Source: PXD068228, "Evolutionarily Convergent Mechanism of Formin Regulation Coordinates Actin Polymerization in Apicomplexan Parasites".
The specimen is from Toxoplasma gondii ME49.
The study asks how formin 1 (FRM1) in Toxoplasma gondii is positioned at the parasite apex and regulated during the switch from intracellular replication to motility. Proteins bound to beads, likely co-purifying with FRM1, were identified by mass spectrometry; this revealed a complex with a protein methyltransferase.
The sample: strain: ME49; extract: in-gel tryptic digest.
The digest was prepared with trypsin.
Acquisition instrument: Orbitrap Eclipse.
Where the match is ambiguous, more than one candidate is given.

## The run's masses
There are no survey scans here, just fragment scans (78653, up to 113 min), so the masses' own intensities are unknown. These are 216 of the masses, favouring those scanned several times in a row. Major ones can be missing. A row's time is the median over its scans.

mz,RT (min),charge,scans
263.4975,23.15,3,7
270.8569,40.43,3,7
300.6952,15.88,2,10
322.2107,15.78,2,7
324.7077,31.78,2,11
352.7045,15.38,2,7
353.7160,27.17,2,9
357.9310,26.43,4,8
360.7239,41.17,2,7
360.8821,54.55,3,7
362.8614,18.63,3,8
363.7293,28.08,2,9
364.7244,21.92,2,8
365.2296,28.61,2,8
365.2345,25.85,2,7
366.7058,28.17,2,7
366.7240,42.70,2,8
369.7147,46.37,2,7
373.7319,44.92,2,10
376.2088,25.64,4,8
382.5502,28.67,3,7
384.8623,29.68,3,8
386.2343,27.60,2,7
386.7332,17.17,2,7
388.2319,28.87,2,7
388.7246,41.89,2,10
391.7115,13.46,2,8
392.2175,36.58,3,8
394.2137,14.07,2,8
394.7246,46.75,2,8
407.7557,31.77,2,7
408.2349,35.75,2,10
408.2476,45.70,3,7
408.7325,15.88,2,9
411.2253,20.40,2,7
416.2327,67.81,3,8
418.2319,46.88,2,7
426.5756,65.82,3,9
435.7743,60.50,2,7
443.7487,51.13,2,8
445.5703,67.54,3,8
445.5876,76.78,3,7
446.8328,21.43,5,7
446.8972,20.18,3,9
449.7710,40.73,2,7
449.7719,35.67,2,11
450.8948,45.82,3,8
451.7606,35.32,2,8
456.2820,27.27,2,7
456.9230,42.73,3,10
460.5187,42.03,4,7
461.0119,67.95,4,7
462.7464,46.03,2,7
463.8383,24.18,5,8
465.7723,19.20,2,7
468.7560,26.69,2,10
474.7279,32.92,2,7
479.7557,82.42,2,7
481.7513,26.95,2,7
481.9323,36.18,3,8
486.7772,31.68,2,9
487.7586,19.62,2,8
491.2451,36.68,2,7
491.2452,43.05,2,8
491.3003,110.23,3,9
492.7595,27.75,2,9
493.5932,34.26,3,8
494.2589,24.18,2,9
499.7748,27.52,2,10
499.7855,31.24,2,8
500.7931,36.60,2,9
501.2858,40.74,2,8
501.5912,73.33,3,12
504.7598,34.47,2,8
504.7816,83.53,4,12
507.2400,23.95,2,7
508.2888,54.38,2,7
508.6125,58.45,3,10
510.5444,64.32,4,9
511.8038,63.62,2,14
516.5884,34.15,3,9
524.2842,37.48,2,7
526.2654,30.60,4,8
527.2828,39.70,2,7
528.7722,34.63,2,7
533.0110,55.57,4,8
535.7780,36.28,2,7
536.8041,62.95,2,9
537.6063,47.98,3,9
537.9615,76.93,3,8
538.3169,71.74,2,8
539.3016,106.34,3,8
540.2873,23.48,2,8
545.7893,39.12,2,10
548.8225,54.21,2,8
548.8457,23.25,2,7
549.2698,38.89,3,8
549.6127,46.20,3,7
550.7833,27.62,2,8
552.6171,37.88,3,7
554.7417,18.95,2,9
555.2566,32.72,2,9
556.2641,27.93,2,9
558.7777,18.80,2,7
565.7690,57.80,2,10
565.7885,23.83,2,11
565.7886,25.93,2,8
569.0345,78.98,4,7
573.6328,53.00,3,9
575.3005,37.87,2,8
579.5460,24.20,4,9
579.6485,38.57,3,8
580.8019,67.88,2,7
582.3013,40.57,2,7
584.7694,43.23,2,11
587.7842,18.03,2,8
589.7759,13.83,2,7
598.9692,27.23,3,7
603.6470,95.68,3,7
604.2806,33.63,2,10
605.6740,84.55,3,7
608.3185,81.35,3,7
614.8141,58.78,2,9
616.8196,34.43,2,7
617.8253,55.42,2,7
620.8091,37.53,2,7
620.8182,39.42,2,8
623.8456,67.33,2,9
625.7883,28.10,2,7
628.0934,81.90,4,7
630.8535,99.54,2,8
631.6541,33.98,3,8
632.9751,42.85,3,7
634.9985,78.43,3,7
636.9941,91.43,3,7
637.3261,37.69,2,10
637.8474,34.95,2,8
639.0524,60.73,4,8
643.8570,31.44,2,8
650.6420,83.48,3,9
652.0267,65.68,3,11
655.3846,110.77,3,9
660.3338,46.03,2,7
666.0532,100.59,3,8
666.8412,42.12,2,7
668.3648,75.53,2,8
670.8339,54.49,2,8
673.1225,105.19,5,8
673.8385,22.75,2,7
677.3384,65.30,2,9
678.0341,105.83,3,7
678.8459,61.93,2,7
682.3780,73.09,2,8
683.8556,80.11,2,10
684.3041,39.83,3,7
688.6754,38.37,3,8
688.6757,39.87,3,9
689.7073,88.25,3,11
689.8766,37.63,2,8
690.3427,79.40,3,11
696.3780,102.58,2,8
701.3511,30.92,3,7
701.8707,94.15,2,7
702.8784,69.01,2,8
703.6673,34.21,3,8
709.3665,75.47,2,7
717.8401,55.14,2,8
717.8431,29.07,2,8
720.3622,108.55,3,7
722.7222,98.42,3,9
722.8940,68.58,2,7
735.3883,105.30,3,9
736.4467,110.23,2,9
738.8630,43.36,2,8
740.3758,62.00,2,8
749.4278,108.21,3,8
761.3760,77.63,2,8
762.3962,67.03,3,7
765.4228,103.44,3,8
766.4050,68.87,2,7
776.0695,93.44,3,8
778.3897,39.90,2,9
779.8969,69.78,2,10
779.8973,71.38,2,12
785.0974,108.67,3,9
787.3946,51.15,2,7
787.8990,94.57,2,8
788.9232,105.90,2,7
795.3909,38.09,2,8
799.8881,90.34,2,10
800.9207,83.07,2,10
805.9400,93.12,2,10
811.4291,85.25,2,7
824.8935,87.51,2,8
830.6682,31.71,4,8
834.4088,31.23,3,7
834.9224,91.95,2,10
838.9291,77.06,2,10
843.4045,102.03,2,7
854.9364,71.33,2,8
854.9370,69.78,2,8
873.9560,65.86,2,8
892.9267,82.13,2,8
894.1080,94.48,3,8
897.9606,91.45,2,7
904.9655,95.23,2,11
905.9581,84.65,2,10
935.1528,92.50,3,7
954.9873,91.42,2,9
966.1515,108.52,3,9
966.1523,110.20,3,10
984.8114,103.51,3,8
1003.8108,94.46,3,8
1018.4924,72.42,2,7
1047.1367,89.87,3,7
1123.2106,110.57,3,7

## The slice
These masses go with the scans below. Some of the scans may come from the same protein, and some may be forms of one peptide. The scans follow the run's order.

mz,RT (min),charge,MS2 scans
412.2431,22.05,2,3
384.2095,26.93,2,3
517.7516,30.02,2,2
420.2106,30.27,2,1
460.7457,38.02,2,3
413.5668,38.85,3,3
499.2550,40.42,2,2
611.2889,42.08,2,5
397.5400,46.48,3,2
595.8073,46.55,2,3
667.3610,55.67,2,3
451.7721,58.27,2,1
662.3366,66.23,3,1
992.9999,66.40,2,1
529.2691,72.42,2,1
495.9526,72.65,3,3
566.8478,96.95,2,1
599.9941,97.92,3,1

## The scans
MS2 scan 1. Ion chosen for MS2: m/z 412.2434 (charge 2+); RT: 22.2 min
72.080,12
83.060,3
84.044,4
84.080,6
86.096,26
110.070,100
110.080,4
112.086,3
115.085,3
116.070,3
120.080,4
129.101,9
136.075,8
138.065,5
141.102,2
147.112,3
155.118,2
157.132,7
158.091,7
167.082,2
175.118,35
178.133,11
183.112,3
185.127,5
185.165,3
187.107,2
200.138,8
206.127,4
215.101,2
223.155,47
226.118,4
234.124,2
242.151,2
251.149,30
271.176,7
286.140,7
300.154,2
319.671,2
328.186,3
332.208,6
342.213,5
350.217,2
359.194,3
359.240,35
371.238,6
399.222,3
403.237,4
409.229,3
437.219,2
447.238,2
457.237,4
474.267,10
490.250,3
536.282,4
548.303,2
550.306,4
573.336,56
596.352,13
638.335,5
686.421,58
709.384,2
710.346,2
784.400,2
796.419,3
Candidate: HLVDALR
How sure: high
Also possible: -
From: MA3 domain-containing protein (TGME49_286750, A0A125YUI4)
What each peak is:
mz,ion
72.080,imm(V)
86.096,imm(L/I)
110.070,imm(H)
112.086,imm(R-NH3)
157.132,internal AL-CO
158.091,y1-NH3
175.118,y1
185.127,internal AL
187.107,internal VD-CO
215.101,internal VD
223.155,a2
251.149,b2
271.176,y2-NH3
286.140,internal VDA
300.154,internal DAL
328.186,internal LVD
332.208,b3-H2O
342.213,y3-NH3
350.217,b3
359.240,y3
399.222,internal LVDA
403.237,p-H2O(2+)
447.238,b4-H2O
457.237,y4-NH3
474.267,y4
536.282,b5
573.336,y5
686.421,y6

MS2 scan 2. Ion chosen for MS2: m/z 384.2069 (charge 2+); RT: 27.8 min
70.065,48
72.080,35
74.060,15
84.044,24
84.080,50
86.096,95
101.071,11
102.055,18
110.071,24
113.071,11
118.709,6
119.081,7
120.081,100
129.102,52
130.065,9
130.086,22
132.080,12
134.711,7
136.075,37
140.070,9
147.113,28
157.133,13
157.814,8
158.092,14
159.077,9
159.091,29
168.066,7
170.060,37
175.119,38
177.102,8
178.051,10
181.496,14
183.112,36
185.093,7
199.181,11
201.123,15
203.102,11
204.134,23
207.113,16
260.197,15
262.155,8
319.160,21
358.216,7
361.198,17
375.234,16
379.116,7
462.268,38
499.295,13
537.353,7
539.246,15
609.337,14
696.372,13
Candidate: ASFSLSR
How sure: high
Also possible: -
From: Transcriptional repressor TCF25 (TGME49_290240, S8G8F1)
What each peak is:
mz,ion
86.096,imm(L/I)
120.081,imm(F)
158.092,y1-NH3
159.077,b2
175.119,y1
262.155,y2
375.234,y3
462.268,y4
609.337,y5
696.372,y6

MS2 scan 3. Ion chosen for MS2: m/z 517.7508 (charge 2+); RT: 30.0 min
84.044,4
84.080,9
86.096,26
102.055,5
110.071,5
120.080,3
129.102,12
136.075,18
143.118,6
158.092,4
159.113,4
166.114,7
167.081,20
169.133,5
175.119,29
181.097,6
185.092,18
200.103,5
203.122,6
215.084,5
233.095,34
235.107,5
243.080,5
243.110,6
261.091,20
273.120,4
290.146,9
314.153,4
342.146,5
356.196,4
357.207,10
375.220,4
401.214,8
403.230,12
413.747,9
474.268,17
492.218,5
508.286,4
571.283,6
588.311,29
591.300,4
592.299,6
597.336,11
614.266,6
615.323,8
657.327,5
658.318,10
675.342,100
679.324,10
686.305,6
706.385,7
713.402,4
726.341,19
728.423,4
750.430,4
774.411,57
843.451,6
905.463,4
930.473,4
Candidate: EMVSNALDR
How sure: high
Also possible: -
From: MA3 domain-containing protein (TGME49_286750, A0A125YUI4)
What each peak is:
mz,ion
84.044,imm(E-H2O)
86.096,imm(L/I)
102.055,a1
158.092,y1-NH3
175.119,y1
233.095,a2
243.080,b2-H2O
261.091,b2
273.120,y2-NH3
290.146,y2
342.146,b3-H2O
403.230,y3
474.268,y4
571.283,y5-NH3
588.311,y5
614.266,b6-H2O
657.327,y6-H2O
658.318,y6-NH3
675.342,y6
774.411,y7

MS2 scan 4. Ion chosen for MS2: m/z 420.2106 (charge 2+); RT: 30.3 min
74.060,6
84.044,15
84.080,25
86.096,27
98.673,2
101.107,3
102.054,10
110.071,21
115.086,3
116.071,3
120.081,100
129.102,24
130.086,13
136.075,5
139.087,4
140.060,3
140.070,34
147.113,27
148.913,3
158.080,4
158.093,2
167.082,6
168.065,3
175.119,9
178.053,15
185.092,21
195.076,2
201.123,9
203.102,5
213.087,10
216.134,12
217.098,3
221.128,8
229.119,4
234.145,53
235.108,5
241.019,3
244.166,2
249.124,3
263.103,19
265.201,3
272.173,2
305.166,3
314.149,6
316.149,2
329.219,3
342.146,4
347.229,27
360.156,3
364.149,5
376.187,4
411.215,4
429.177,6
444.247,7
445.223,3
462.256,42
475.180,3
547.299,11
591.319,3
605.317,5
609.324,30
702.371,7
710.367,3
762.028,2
Candidate: ETFDLSK
How sure: high
Also possible: -
From: MA3 domain-containing protein (TGME49_286750, A0A125YUI4)
What each peak is:
mz,ion
74.060,imm(T)
84.044,imm(E-H2O)
84.080,imm(K-NH3)
86.096,imm(L/I)
101.107,imm(K)
102.054,a1
120.081,imm(F)
129.102,y1-H2O
130.086,y1-NH3
147.113,y1
201.123,internal LS
203.102,a2
213.087,b2-H2O
216.134,y2-H2O
221.128,internal TF-CO
229.119,internal DL
234.145,y2
235.108,internal FD-CO
249.124,internal TF
263.103,internal FD
305.166,y5(2+)
316.149,internal DLS
329.219,y3-H2O
347.229,y3
360.156,b3-H2O
364.149,internal TFD
376.187,internal FDL
444.247,y4-H2O
462.256,y4
475.180,b4-H2O
591.319,y5-H2O
609.324,y5
710.367,y6

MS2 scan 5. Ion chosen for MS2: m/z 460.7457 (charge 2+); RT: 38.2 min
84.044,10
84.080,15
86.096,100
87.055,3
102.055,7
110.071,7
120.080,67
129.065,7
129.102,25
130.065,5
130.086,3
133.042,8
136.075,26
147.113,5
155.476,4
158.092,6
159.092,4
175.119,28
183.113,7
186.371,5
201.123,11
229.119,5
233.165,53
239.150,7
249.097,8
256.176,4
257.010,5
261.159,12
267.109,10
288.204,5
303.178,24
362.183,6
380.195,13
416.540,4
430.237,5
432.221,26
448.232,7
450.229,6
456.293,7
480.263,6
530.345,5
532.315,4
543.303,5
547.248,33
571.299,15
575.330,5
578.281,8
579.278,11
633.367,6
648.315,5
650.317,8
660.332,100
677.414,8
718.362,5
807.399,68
Candidate: IFLDEQR
How sure: high
Also possible: -
From: MA3 domain-containing protein (TGME49_286750, A0A125YUI4)
What each peak is:
mz,ion
84.044,imm(E-H2O)
86.096,imm(L/I)
102.055,imm(E)
120.080,imm(F)
158.092,y1-NH3
175.119,y1
201.123,internal LD-CO
229.119,internal LD
233.165,a2
261.159,b2
303.178,y2
432.221,y3
547.248,y4
660.332,y5
807.399,y6

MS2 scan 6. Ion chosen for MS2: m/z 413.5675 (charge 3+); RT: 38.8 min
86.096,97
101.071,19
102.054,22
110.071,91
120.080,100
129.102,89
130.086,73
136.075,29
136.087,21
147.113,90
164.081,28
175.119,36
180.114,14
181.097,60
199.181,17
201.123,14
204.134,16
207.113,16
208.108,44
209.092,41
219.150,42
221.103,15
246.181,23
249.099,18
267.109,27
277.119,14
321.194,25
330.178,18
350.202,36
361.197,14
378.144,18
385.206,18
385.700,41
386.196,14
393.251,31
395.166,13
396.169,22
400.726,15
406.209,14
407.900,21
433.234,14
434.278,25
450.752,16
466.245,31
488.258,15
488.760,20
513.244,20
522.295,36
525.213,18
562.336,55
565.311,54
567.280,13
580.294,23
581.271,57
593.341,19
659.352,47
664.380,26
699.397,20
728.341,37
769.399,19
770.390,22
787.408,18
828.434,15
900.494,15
Candidate: QPLLQHEFVK
How sure: high
Also possible: -
From: MA3 domain-containing protein (TGME49_286750, A0A125YUI4)
What each peak is:
mz,ion
86.096,imm(L/I)
101.071,a1
102.054,imm(E)
110.071,imm(H)
120.080,imm(F)
129.102,y1-H2O
130.086,y1-NH3
147.113,y1
208.108,b2-H2O
209.092,b2-NH3
246.181,y2
249.099,internal HE-H2O
267.109,internal HE
277.119,internal EF
321.194,b3-H2O
330.178,y5(2+)
350.202,b6-H2O(2+)
385.206,y6-H2O(2+)
385.700,y6-NH3(2+)
393.251,y3
395.166,internal QHE
407.900,p-NH3(3+)
434.278,b4-H2O
450.752,y7(2+)
488.258,b8-H2O(2+)
513.244,internal HEFV
522.295,y4
562.336,b5-H2O
659.352,y5
699.397,b6-H2O
769.399,y6-H2O
770.390,y6-NH3
787.408,y6
828.434,b7-H2O
900.494,y7

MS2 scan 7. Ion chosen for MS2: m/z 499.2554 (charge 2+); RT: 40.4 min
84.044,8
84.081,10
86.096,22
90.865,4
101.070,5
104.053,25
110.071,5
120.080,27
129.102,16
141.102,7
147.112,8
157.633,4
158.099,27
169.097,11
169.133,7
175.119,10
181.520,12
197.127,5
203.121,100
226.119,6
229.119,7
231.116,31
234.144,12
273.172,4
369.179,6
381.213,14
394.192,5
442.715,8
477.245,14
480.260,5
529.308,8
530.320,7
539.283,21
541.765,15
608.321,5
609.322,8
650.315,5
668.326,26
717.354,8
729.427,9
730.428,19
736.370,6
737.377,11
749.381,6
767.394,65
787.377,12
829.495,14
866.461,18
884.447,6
Candidate: MVVESAFSK
How sure: high
Also possible: -
From: MA3 domain-containing protein (TGME49_286750, A0A125YUI4)
What each peak is:
mz,ion
84.044,imm(E-H2O)
84.081,imm(K-NH3)
104.053,imm(M)
120.080,imm(F)
129.102,y1-H2O
147.112,y1
203.121,a2
229.119,internal VE
231.116,b2
234.144,y2
381.213,y3
539.283,y5
650.315,y6-H2O
668.326,y6
749.381,y7-H2O
767.394,y7
866.461,y8

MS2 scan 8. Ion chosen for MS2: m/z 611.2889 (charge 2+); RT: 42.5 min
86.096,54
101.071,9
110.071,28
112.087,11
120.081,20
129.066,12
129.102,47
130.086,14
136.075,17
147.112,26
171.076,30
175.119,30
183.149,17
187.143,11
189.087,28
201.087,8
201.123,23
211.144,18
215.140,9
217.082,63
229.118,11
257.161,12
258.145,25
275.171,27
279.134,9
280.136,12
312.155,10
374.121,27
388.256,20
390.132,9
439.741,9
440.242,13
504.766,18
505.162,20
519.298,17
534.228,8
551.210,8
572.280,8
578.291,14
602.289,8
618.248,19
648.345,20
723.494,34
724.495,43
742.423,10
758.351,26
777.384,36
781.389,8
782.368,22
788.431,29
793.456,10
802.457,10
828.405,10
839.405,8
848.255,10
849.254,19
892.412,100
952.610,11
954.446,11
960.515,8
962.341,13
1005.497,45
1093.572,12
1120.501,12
Candidate: TDIDEEMIQK
How sure: high
Also possible: -
From: MA3 domain-containing protein (TGME49_286750, A0A125YUI4)
What each peak is:
mz,ion
86.096,imm(L/I)
101.071,imm(Q)
129.102,y1-H2O
130.086,y1-NH3
147.112,y1
189.087,a2
217.082,b2
257.161,y2-H2O
258.145,y2-NH3
275.171,y2
312.155,b3-H2O
374.121,internal DEE
388.256,y3
390.132,internal EEM
505.162,internal DEEM
519.298,y4
602.289,p-H2O(2+)
648.345,y5
777.384,y6
892.412,y7
1005.497,y8

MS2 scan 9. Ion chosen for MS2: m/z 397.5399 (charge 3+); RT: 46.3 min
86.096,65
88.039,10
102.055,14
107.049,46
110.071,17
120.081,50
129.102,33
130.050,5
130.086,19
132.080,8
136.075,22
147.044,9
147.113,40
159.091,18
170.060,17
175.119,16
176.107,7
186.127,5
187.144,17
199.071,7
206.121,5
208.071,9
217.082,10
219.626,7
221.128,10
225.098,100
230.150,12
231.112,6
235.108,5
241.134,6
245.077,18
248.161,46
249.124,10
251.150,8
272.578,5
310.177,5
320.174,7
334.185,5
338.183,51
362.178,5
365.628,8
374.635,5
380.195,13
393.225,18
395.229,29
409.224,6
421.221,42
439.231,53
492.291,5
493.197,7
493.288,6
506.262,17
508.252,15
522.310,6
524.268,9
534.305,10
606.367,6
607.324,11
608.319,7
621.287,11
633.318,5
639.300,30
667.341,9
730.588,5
Candidate: SHLTLDEFTK
How sure: high
Also possible: -
From: MA3 domain-containing protein (TGME49_286750, A0A125YUI4)
What each peak is:
mz,ion
86.096,imm(L/I)
88.039,imm(D)
102.055,imm(E)
110.071,imm(H)
120.081,imm(F)
129.102,y1-H2O
130.086,y1-NH3
147.113,y1
217.082,internal DE-CO
221.128,internal FT-CO
225.098,b2
230.150,y2-H2O
231.112,internal FT-H2O
245.077,internal DE
248.161,y2
249.124,internal FT
251.150,internal HL
320.174,b3-H2O
338.183,b3
395.229,y3
421.221,b4-H2O
439.231,b4
493.197,internal DEFT
506.262,y4-H2O
524.268,y4
534.305,b5-H2O
621.287,y5-H2O
639.300,y5
667.341,b6

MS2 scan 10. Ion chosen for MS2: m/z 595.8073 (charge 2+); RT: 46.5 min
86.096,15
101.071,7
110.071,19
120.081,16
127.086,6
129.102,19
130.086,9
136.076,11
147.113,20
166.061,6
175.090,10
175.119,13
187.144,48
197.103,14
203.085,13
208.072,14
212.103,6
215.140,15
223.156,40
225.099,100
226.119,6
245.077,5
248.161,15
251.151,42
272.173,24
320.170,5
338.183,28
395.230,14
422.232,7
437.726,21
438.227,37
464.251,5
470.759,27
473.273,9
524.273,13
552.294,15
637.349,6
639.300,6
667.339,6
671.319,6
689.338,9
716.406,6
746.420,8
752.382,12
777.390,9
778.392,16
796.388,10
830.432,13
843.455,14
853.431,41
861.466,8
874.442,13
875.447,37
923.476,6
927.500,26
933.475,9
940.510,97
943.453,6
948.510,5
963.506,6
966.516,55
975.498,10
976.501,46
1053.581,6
Same neutral mass as scan 9, in a different charge state and at about the same time. Shared peaks include that scan's b2, b3, b6, y1, y2, y3, y4 and y5.
Candidate: SHLTLDEFTK
How sure: high
Also possible: -
From: MA3 domain-containing protein (TGME49_286750, A0A125YUI4)
What each peak is:
mz,ion
86.096,imm(L/I)
110.071,imm(H)
120.081,imm(F)
129.102,y1-H2O
130.086,y1-NH3
147.113,y1
197.103,a2
225.099,b2
248.161,y2
320.170,b3-H2O
338.183,b3
395.230,y3
524.273,y4
552.294,y9(2+)
639.300,y5
667.339,b6
752.382,y6
796.388,b7
853.431,y7
943.453,b8
948.510,y8-H2O
966.516,y8

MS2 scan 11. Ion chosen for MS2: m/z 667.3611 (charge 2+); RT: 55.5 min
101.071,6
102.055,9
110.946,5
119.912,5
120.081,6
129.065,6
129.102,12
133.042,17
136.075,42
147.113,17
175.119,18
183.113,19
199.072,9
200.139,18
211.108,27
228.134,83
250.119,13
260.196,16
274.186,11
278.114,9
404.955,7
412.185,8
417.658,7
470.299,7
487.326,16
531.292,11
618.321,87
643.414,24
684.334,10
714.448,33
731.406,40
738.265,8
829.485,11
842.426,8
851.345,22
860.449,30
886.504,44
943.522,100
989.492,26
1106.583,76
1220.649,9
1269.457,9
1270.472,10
Candidate: LNYGGDAGVQVLK
How sure: high
Also possible: -
From: MA3 domain-containing protein (TGME49_286750, A0A125YUI4)
What each peak is:
mz,ion
101.071,imm(Q)
129.065,internal AG
129.102,y1-H2O
136.075,imm(Y)
147.113,y1
200.139,a2
211.108,b2-NH3
228.134,b2
250.119,internal NY-CO
260.196,y2
278.114,internal NY
470.299,y4-NH3
487.326,y4
643.414,y6
714.448,y7
829.485,y8
886.504,y9
943.522,y10
1106.583,y11
1220.649,y12

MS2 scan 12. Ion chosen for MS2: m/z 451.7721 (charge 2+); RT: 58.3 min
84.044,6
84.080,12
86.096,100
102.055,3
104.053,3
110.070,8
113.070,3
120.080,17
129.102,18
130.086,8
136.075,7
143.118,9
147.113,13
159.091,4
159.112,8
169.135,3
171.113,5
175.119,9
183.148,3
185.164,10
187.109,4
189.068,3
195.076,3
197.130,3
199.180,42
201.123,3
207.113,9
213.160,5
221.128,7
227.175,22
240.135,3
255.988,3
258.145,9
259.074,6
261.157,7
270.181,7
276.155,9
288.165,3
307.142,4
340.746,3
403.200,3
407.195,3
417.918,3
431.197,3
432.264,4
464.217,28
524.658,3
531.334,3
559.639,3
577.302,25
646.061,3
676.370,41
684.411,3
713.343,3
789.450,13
Candidate: LLVIGMEK
How sure: high
Also possible: -
From: MA3 domain-containing protein (TGME49_286750, A0A125YUI4)
What each peak is:
mz,ion
84.044,imm(E-H2O)
84.080,imm(K-NH3)
86.096,imm(L/I)
102.055,imm(E)
104.053,imm(M)
129.102,y1-H2O
130.086,y1-NH3
143.118,internal IG-CO
147.113,y1
171.113,internal IG
185.164,internal LV-CO
189.068,internal GM
199.180,a2
213.160,internal LV
227.175,b2
258.145,y2-H2O
270.181,internal VIG
276.155,y2
407.195,y3
431.197,internal IGME
464.217,y4
577.302,y5
676.370,y6
789.450,y7

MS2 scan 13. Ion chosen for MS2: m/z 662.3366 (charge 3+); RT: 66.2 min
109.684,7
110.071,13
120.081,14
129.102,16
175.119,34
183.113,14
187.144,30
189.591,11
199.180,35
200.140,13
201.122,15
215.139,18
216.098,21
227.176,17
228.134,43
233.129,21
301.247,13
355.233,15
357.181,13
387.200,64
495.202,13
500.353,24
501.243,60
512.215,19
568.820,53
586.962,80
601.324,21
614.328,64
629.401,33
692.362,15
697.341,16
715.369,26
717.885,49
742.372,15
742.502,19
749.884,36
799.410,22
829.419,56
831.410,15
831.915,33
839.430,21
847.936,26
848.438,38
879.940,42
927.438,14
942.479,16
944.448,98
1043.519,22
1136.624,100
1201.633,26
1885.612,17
Candidate: LIQSASDINVDSQLNPDR
How sure: high
Also possible: -
From: MA3 domain-containing protein (TGME49_286750, A0A125YUI4)
What each peak is:
mz,ion
175.119,y1
199.180,a2
227.176,b2
355.233,b3
387.200,y3
501.243,y4
614.328,y5
697.341,b7-H2O
715.369,b7
829.419,y7
942.479,b9
944.448,y8
1043.519,y9

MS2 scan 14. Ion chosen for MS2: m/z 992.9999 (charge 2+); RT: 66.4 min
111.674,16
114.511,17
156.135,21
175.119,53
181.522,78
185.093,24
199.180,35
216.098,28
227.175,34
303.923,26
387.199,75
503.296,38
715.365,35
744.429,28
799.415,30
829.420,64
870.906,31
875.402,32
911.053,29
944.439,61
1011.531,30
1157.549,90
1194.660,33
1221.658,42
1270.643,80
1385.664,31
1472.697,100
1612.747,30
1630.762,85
The same neutral mass as scan 13, in a different charge state and at about the same time. The peaks in common include that scan's b2, b7, y1, y3, y7 and y8.
Candidate: LIQSASDINVDSQLNPDR
How sure: high
Also possible: -
From: MA3 domain-containing protein (TGME49_286750, A0A125YUI4)
What each peak is:
mz,ion
175.119,y1
199.180,a2
216.098,internal QS
227.175,b2
387.199,y3
715.365,b7
829.420,y7
870.906,y16-H2O(2+)
944.439,y8
1157.549,y10
1270.643,y11
1385.664,y12
1472.697,y13
1612.747,y15-H2O
1630.762,y15

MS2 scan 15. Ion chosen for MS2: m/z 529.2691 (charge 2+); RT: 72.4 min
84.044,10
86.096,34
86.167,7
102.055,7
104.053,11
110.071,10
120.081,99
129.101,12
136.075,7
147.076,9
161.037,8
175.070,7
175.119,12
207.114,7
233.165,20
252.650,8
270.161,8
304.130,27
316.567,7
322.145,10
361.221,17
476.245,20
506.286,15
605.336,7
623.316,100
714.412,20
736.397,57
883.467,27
Candidate: SSFLFDVSR
How sure: high
Also possible: -
From: Transcriptional repressor TCF25 (TGME49_290240, S8G8F1)
What each peak is:
mz,ion
86.096,imm(L/I)
120.081,imm(F)
147.076,a2
175.070,b2
175.119,y1
304.130,b3-H2O
322.145,b3
361.221,y3
476.245,y4
623.316,y5
736.397,y6
883.467,y7

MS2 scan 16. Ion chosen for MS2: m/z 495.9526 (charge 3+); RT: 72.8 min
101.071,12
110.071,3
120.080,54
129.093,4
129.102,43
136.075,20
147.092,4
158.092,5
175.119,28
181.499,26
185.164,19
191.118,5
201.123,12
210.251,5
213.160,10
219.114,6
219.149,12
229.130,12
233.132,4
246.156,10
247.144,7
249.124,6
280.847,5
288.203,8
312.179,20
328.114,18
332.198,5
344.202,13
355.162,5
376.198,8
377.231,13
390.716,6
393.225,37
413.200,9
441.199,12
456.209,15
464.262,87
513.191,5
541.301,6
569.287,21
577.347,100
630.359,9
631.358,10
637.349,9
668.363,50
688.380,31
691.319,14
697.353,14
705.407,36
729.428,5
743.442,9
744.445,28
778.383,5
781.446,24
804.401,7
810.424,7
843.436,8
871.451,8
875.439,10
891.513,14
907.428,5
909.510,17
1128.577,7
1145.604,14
Candidate: VLKPDDIQLAFAR
How sure: high
Also possible: -
From: MA3 domain-containing protein (TGME49_286750, A0A125YUI4)
What each peak is:
mz,ion
101.071,imm(Q)
120.080,imm(F)
158.092,y1-NH3
175.119,y1
185.164,a2
191.118,internal AF-CO
213.160,b2
219.114,internal AF
229.130,y2-NH3
246.156,y2
328.114,internal PDD
332.198,internal LAF
376.198,y3-NH3
393.225,y3
441.199,internal PDDI
456.209,internal KPDD
464.262,y4
577.347,y5
637.349,y11(2+)
668.363,b6
688.380,y6-NH3
705.407,y6
781.446,b7
909.510,b8
1128.577,y10-NH3
1145.604,y10

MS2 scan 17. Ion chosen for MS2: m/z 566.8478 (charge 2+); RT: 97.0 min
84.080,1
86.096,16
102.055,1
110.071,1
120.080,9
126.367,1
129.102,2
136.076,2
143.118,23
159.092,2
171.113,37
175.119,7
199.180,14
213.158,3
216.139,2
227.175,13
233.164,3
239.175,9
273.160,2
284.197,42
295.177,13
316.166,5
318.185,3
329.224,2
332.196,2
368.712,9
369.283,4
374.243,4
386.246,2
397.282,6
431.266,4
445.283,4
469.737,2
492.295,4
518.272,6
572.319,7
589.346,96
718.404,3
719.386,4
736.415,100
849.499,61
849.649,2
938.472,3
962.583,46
Candidate: AVLLFPAFVR
How sure: high
Also possible: -
From: Transcriptional repressor TCF25 (TGME49_290240, S8G8F1)
What each peak is:
mz,ion
86.096,imm(L/I)
120.080,imm(F)
143.118,a2
171.113,b2
175.119,y1
199.180,internal LL-CO
213.158,internal VL
227.175,internal LL
284.197,b3
295.177,y5(2+)
316.166,internal FPA
368.712,y6(2+)
374.243,internal LLF
397.282,b4
492.295,y4
572.319,y5-NH3
589.346,y5
719.386,y6-NH3
736.415,y6
849.499,y7
962.583,y8

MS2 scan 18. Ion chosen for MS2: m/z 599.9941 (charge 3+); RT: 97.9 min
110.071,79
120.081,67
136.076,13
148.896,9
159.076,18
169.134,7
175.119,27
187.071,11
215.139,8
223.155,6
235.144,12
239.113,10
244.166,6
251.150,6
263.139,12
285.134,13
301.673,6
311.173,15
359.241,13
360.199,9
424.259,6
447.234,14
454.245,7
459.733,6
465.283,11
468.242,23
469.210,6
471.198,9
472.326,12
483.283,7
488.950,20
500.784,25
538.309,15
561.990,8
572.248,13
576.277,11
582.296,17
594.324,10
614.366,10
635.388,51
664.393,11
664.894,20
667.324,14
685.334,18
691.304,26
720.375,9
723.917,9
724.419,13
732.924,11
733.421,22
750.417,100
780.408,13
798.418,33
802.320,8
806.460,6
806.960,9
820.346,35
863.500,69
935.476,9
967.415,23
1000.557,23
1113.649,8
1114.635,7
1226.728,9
Candidate: DAFHTLLHIDYLALR
How sure: high
Also possible: -
From: Transcriptional repressor TCF25 (TGME49_290240, S8G8F1)
What each peak is:
mz,ion
110.071,imm(H)
120.081,imm(F)
136.076,imm(Y)
159.076,a2
175.119,y1
187.071,b2
215.139,internal TL
223.155,internal LH-CO
239.113,internal HT
251.150,internal LH
285.134,internal FH
359.241,y3
465.283,internal HTLL
468.242,b8(2+)
471.198,b4
472.326,y4
488.950,y12(3+)
500.784,y8(2+)
572.248,b5
582.296,b10(2+)
594.324,p-NH3(3+)
635.388,y5
664.393,y11(2+)
667.324,b6-H2O
685.334,b6
720.375,b12(2+)
723.917,y12-H2O(2+)
724.419,y12-H2O(2+) 13C
732.924,y12(2+)
750.417,y6
780.408,b7-H2O
798.418,b7
806.460,y13(2+)
806.960,y13(2+) 13C
863.500,y7
935.476,b8
1000.557,y8
1113.649,y9
1226.728,y10
Probable co-eluting peptide: YVFPVNLFEDESGQR, 3+, precursor 600.62. Ions: b2 263.139, y3 360.199, y4 447.234, y5 576.277, y6 691.304, y7 820.346, y8 967.415

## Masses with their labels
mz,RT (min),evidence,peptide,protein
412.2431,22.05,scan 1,HLVDALR,MA3 domain-containing protein (A0A125YUI4)
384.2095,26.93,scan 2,ASFSLSR,Transcriptional repressor TCF25 (S8G8F1)
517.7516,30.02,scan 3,EMVSNALDR,MA3 domain-containing protein (A0A125YUI4)
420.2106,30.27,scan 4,ETFDLSK,MA3 domain-containing protein (A0A125YUI4)
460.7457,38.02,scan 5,IFLDEQR,MA3 domain-containing protein (A0A125YUI4)
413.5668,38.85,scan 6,QPLLQHEFVK,MA3 domain-containing protein (A0A125YUI4)
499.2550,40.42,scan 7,MVVESAFSK,MA3 domain-containing protein (A0A125YUI4)
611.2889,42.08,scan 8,TDIDEEMIQK,MA3 domain-containing protein (A0A125YUI4)
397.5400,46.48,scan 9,SHLTLDEFTK,MA3 domain-containing protein (A0A125YUI4)
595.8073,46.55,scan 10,SHLTLDEFTK,MA3 domain-containing protein (A0A125YUI4)
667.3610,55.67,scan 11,LNYGGDAGVQVLK,MA3 domain-containing protein (A0A125YUI4)
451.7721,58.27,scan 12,LLVIGMEK,MA3 domain-containing protein (A0A125YUI4)
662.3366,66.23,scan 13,LIQSASDINVDSQLNPDR,MA3 domain-containing protein (A0A125YUI4)
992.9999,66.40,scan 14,LIQSASDINVDSQLNPDR,MA3 domain-containing protein (A0A125YUI4)
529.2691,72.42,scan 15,SSFLFDVSR,Transcriptional repressor TCF25 (S8G8F1)
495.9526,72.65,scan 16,VLKPDDIQLAFAR,MA3 domain-containing protein (A0A125YUI4)
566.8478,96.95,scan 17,AVLLFPAFVR,Transcriptional repressor TCF25 (S8G8F1)
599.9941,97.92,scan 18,DAFHTLLHIDYLALR,Transcriptional repressor TCF25 (S8G8F1)

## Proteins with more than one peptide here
- Scans 1, 3, 4, 5, 6, 7, 8, 9, 10, 11, 12, 13, 14 and 16: 12 peptides of MA3 domain-containing protein (TGME49_286750, A0A125YUI4). These scans cover residues 73-82, 96-102, 160-177, 217-223, 250-275, 281-289, 294-306, 349-361, 437-444 and 466-475 of its 515 residues.
- Scans 2, 15, 17 and 18: 4 peptides of Transcriptional repressor TCF25 (TGME49_290240, S8G8F1). These scans cover residues 43-49, 409-423, 538-547 and 646-654 of its 788 residues.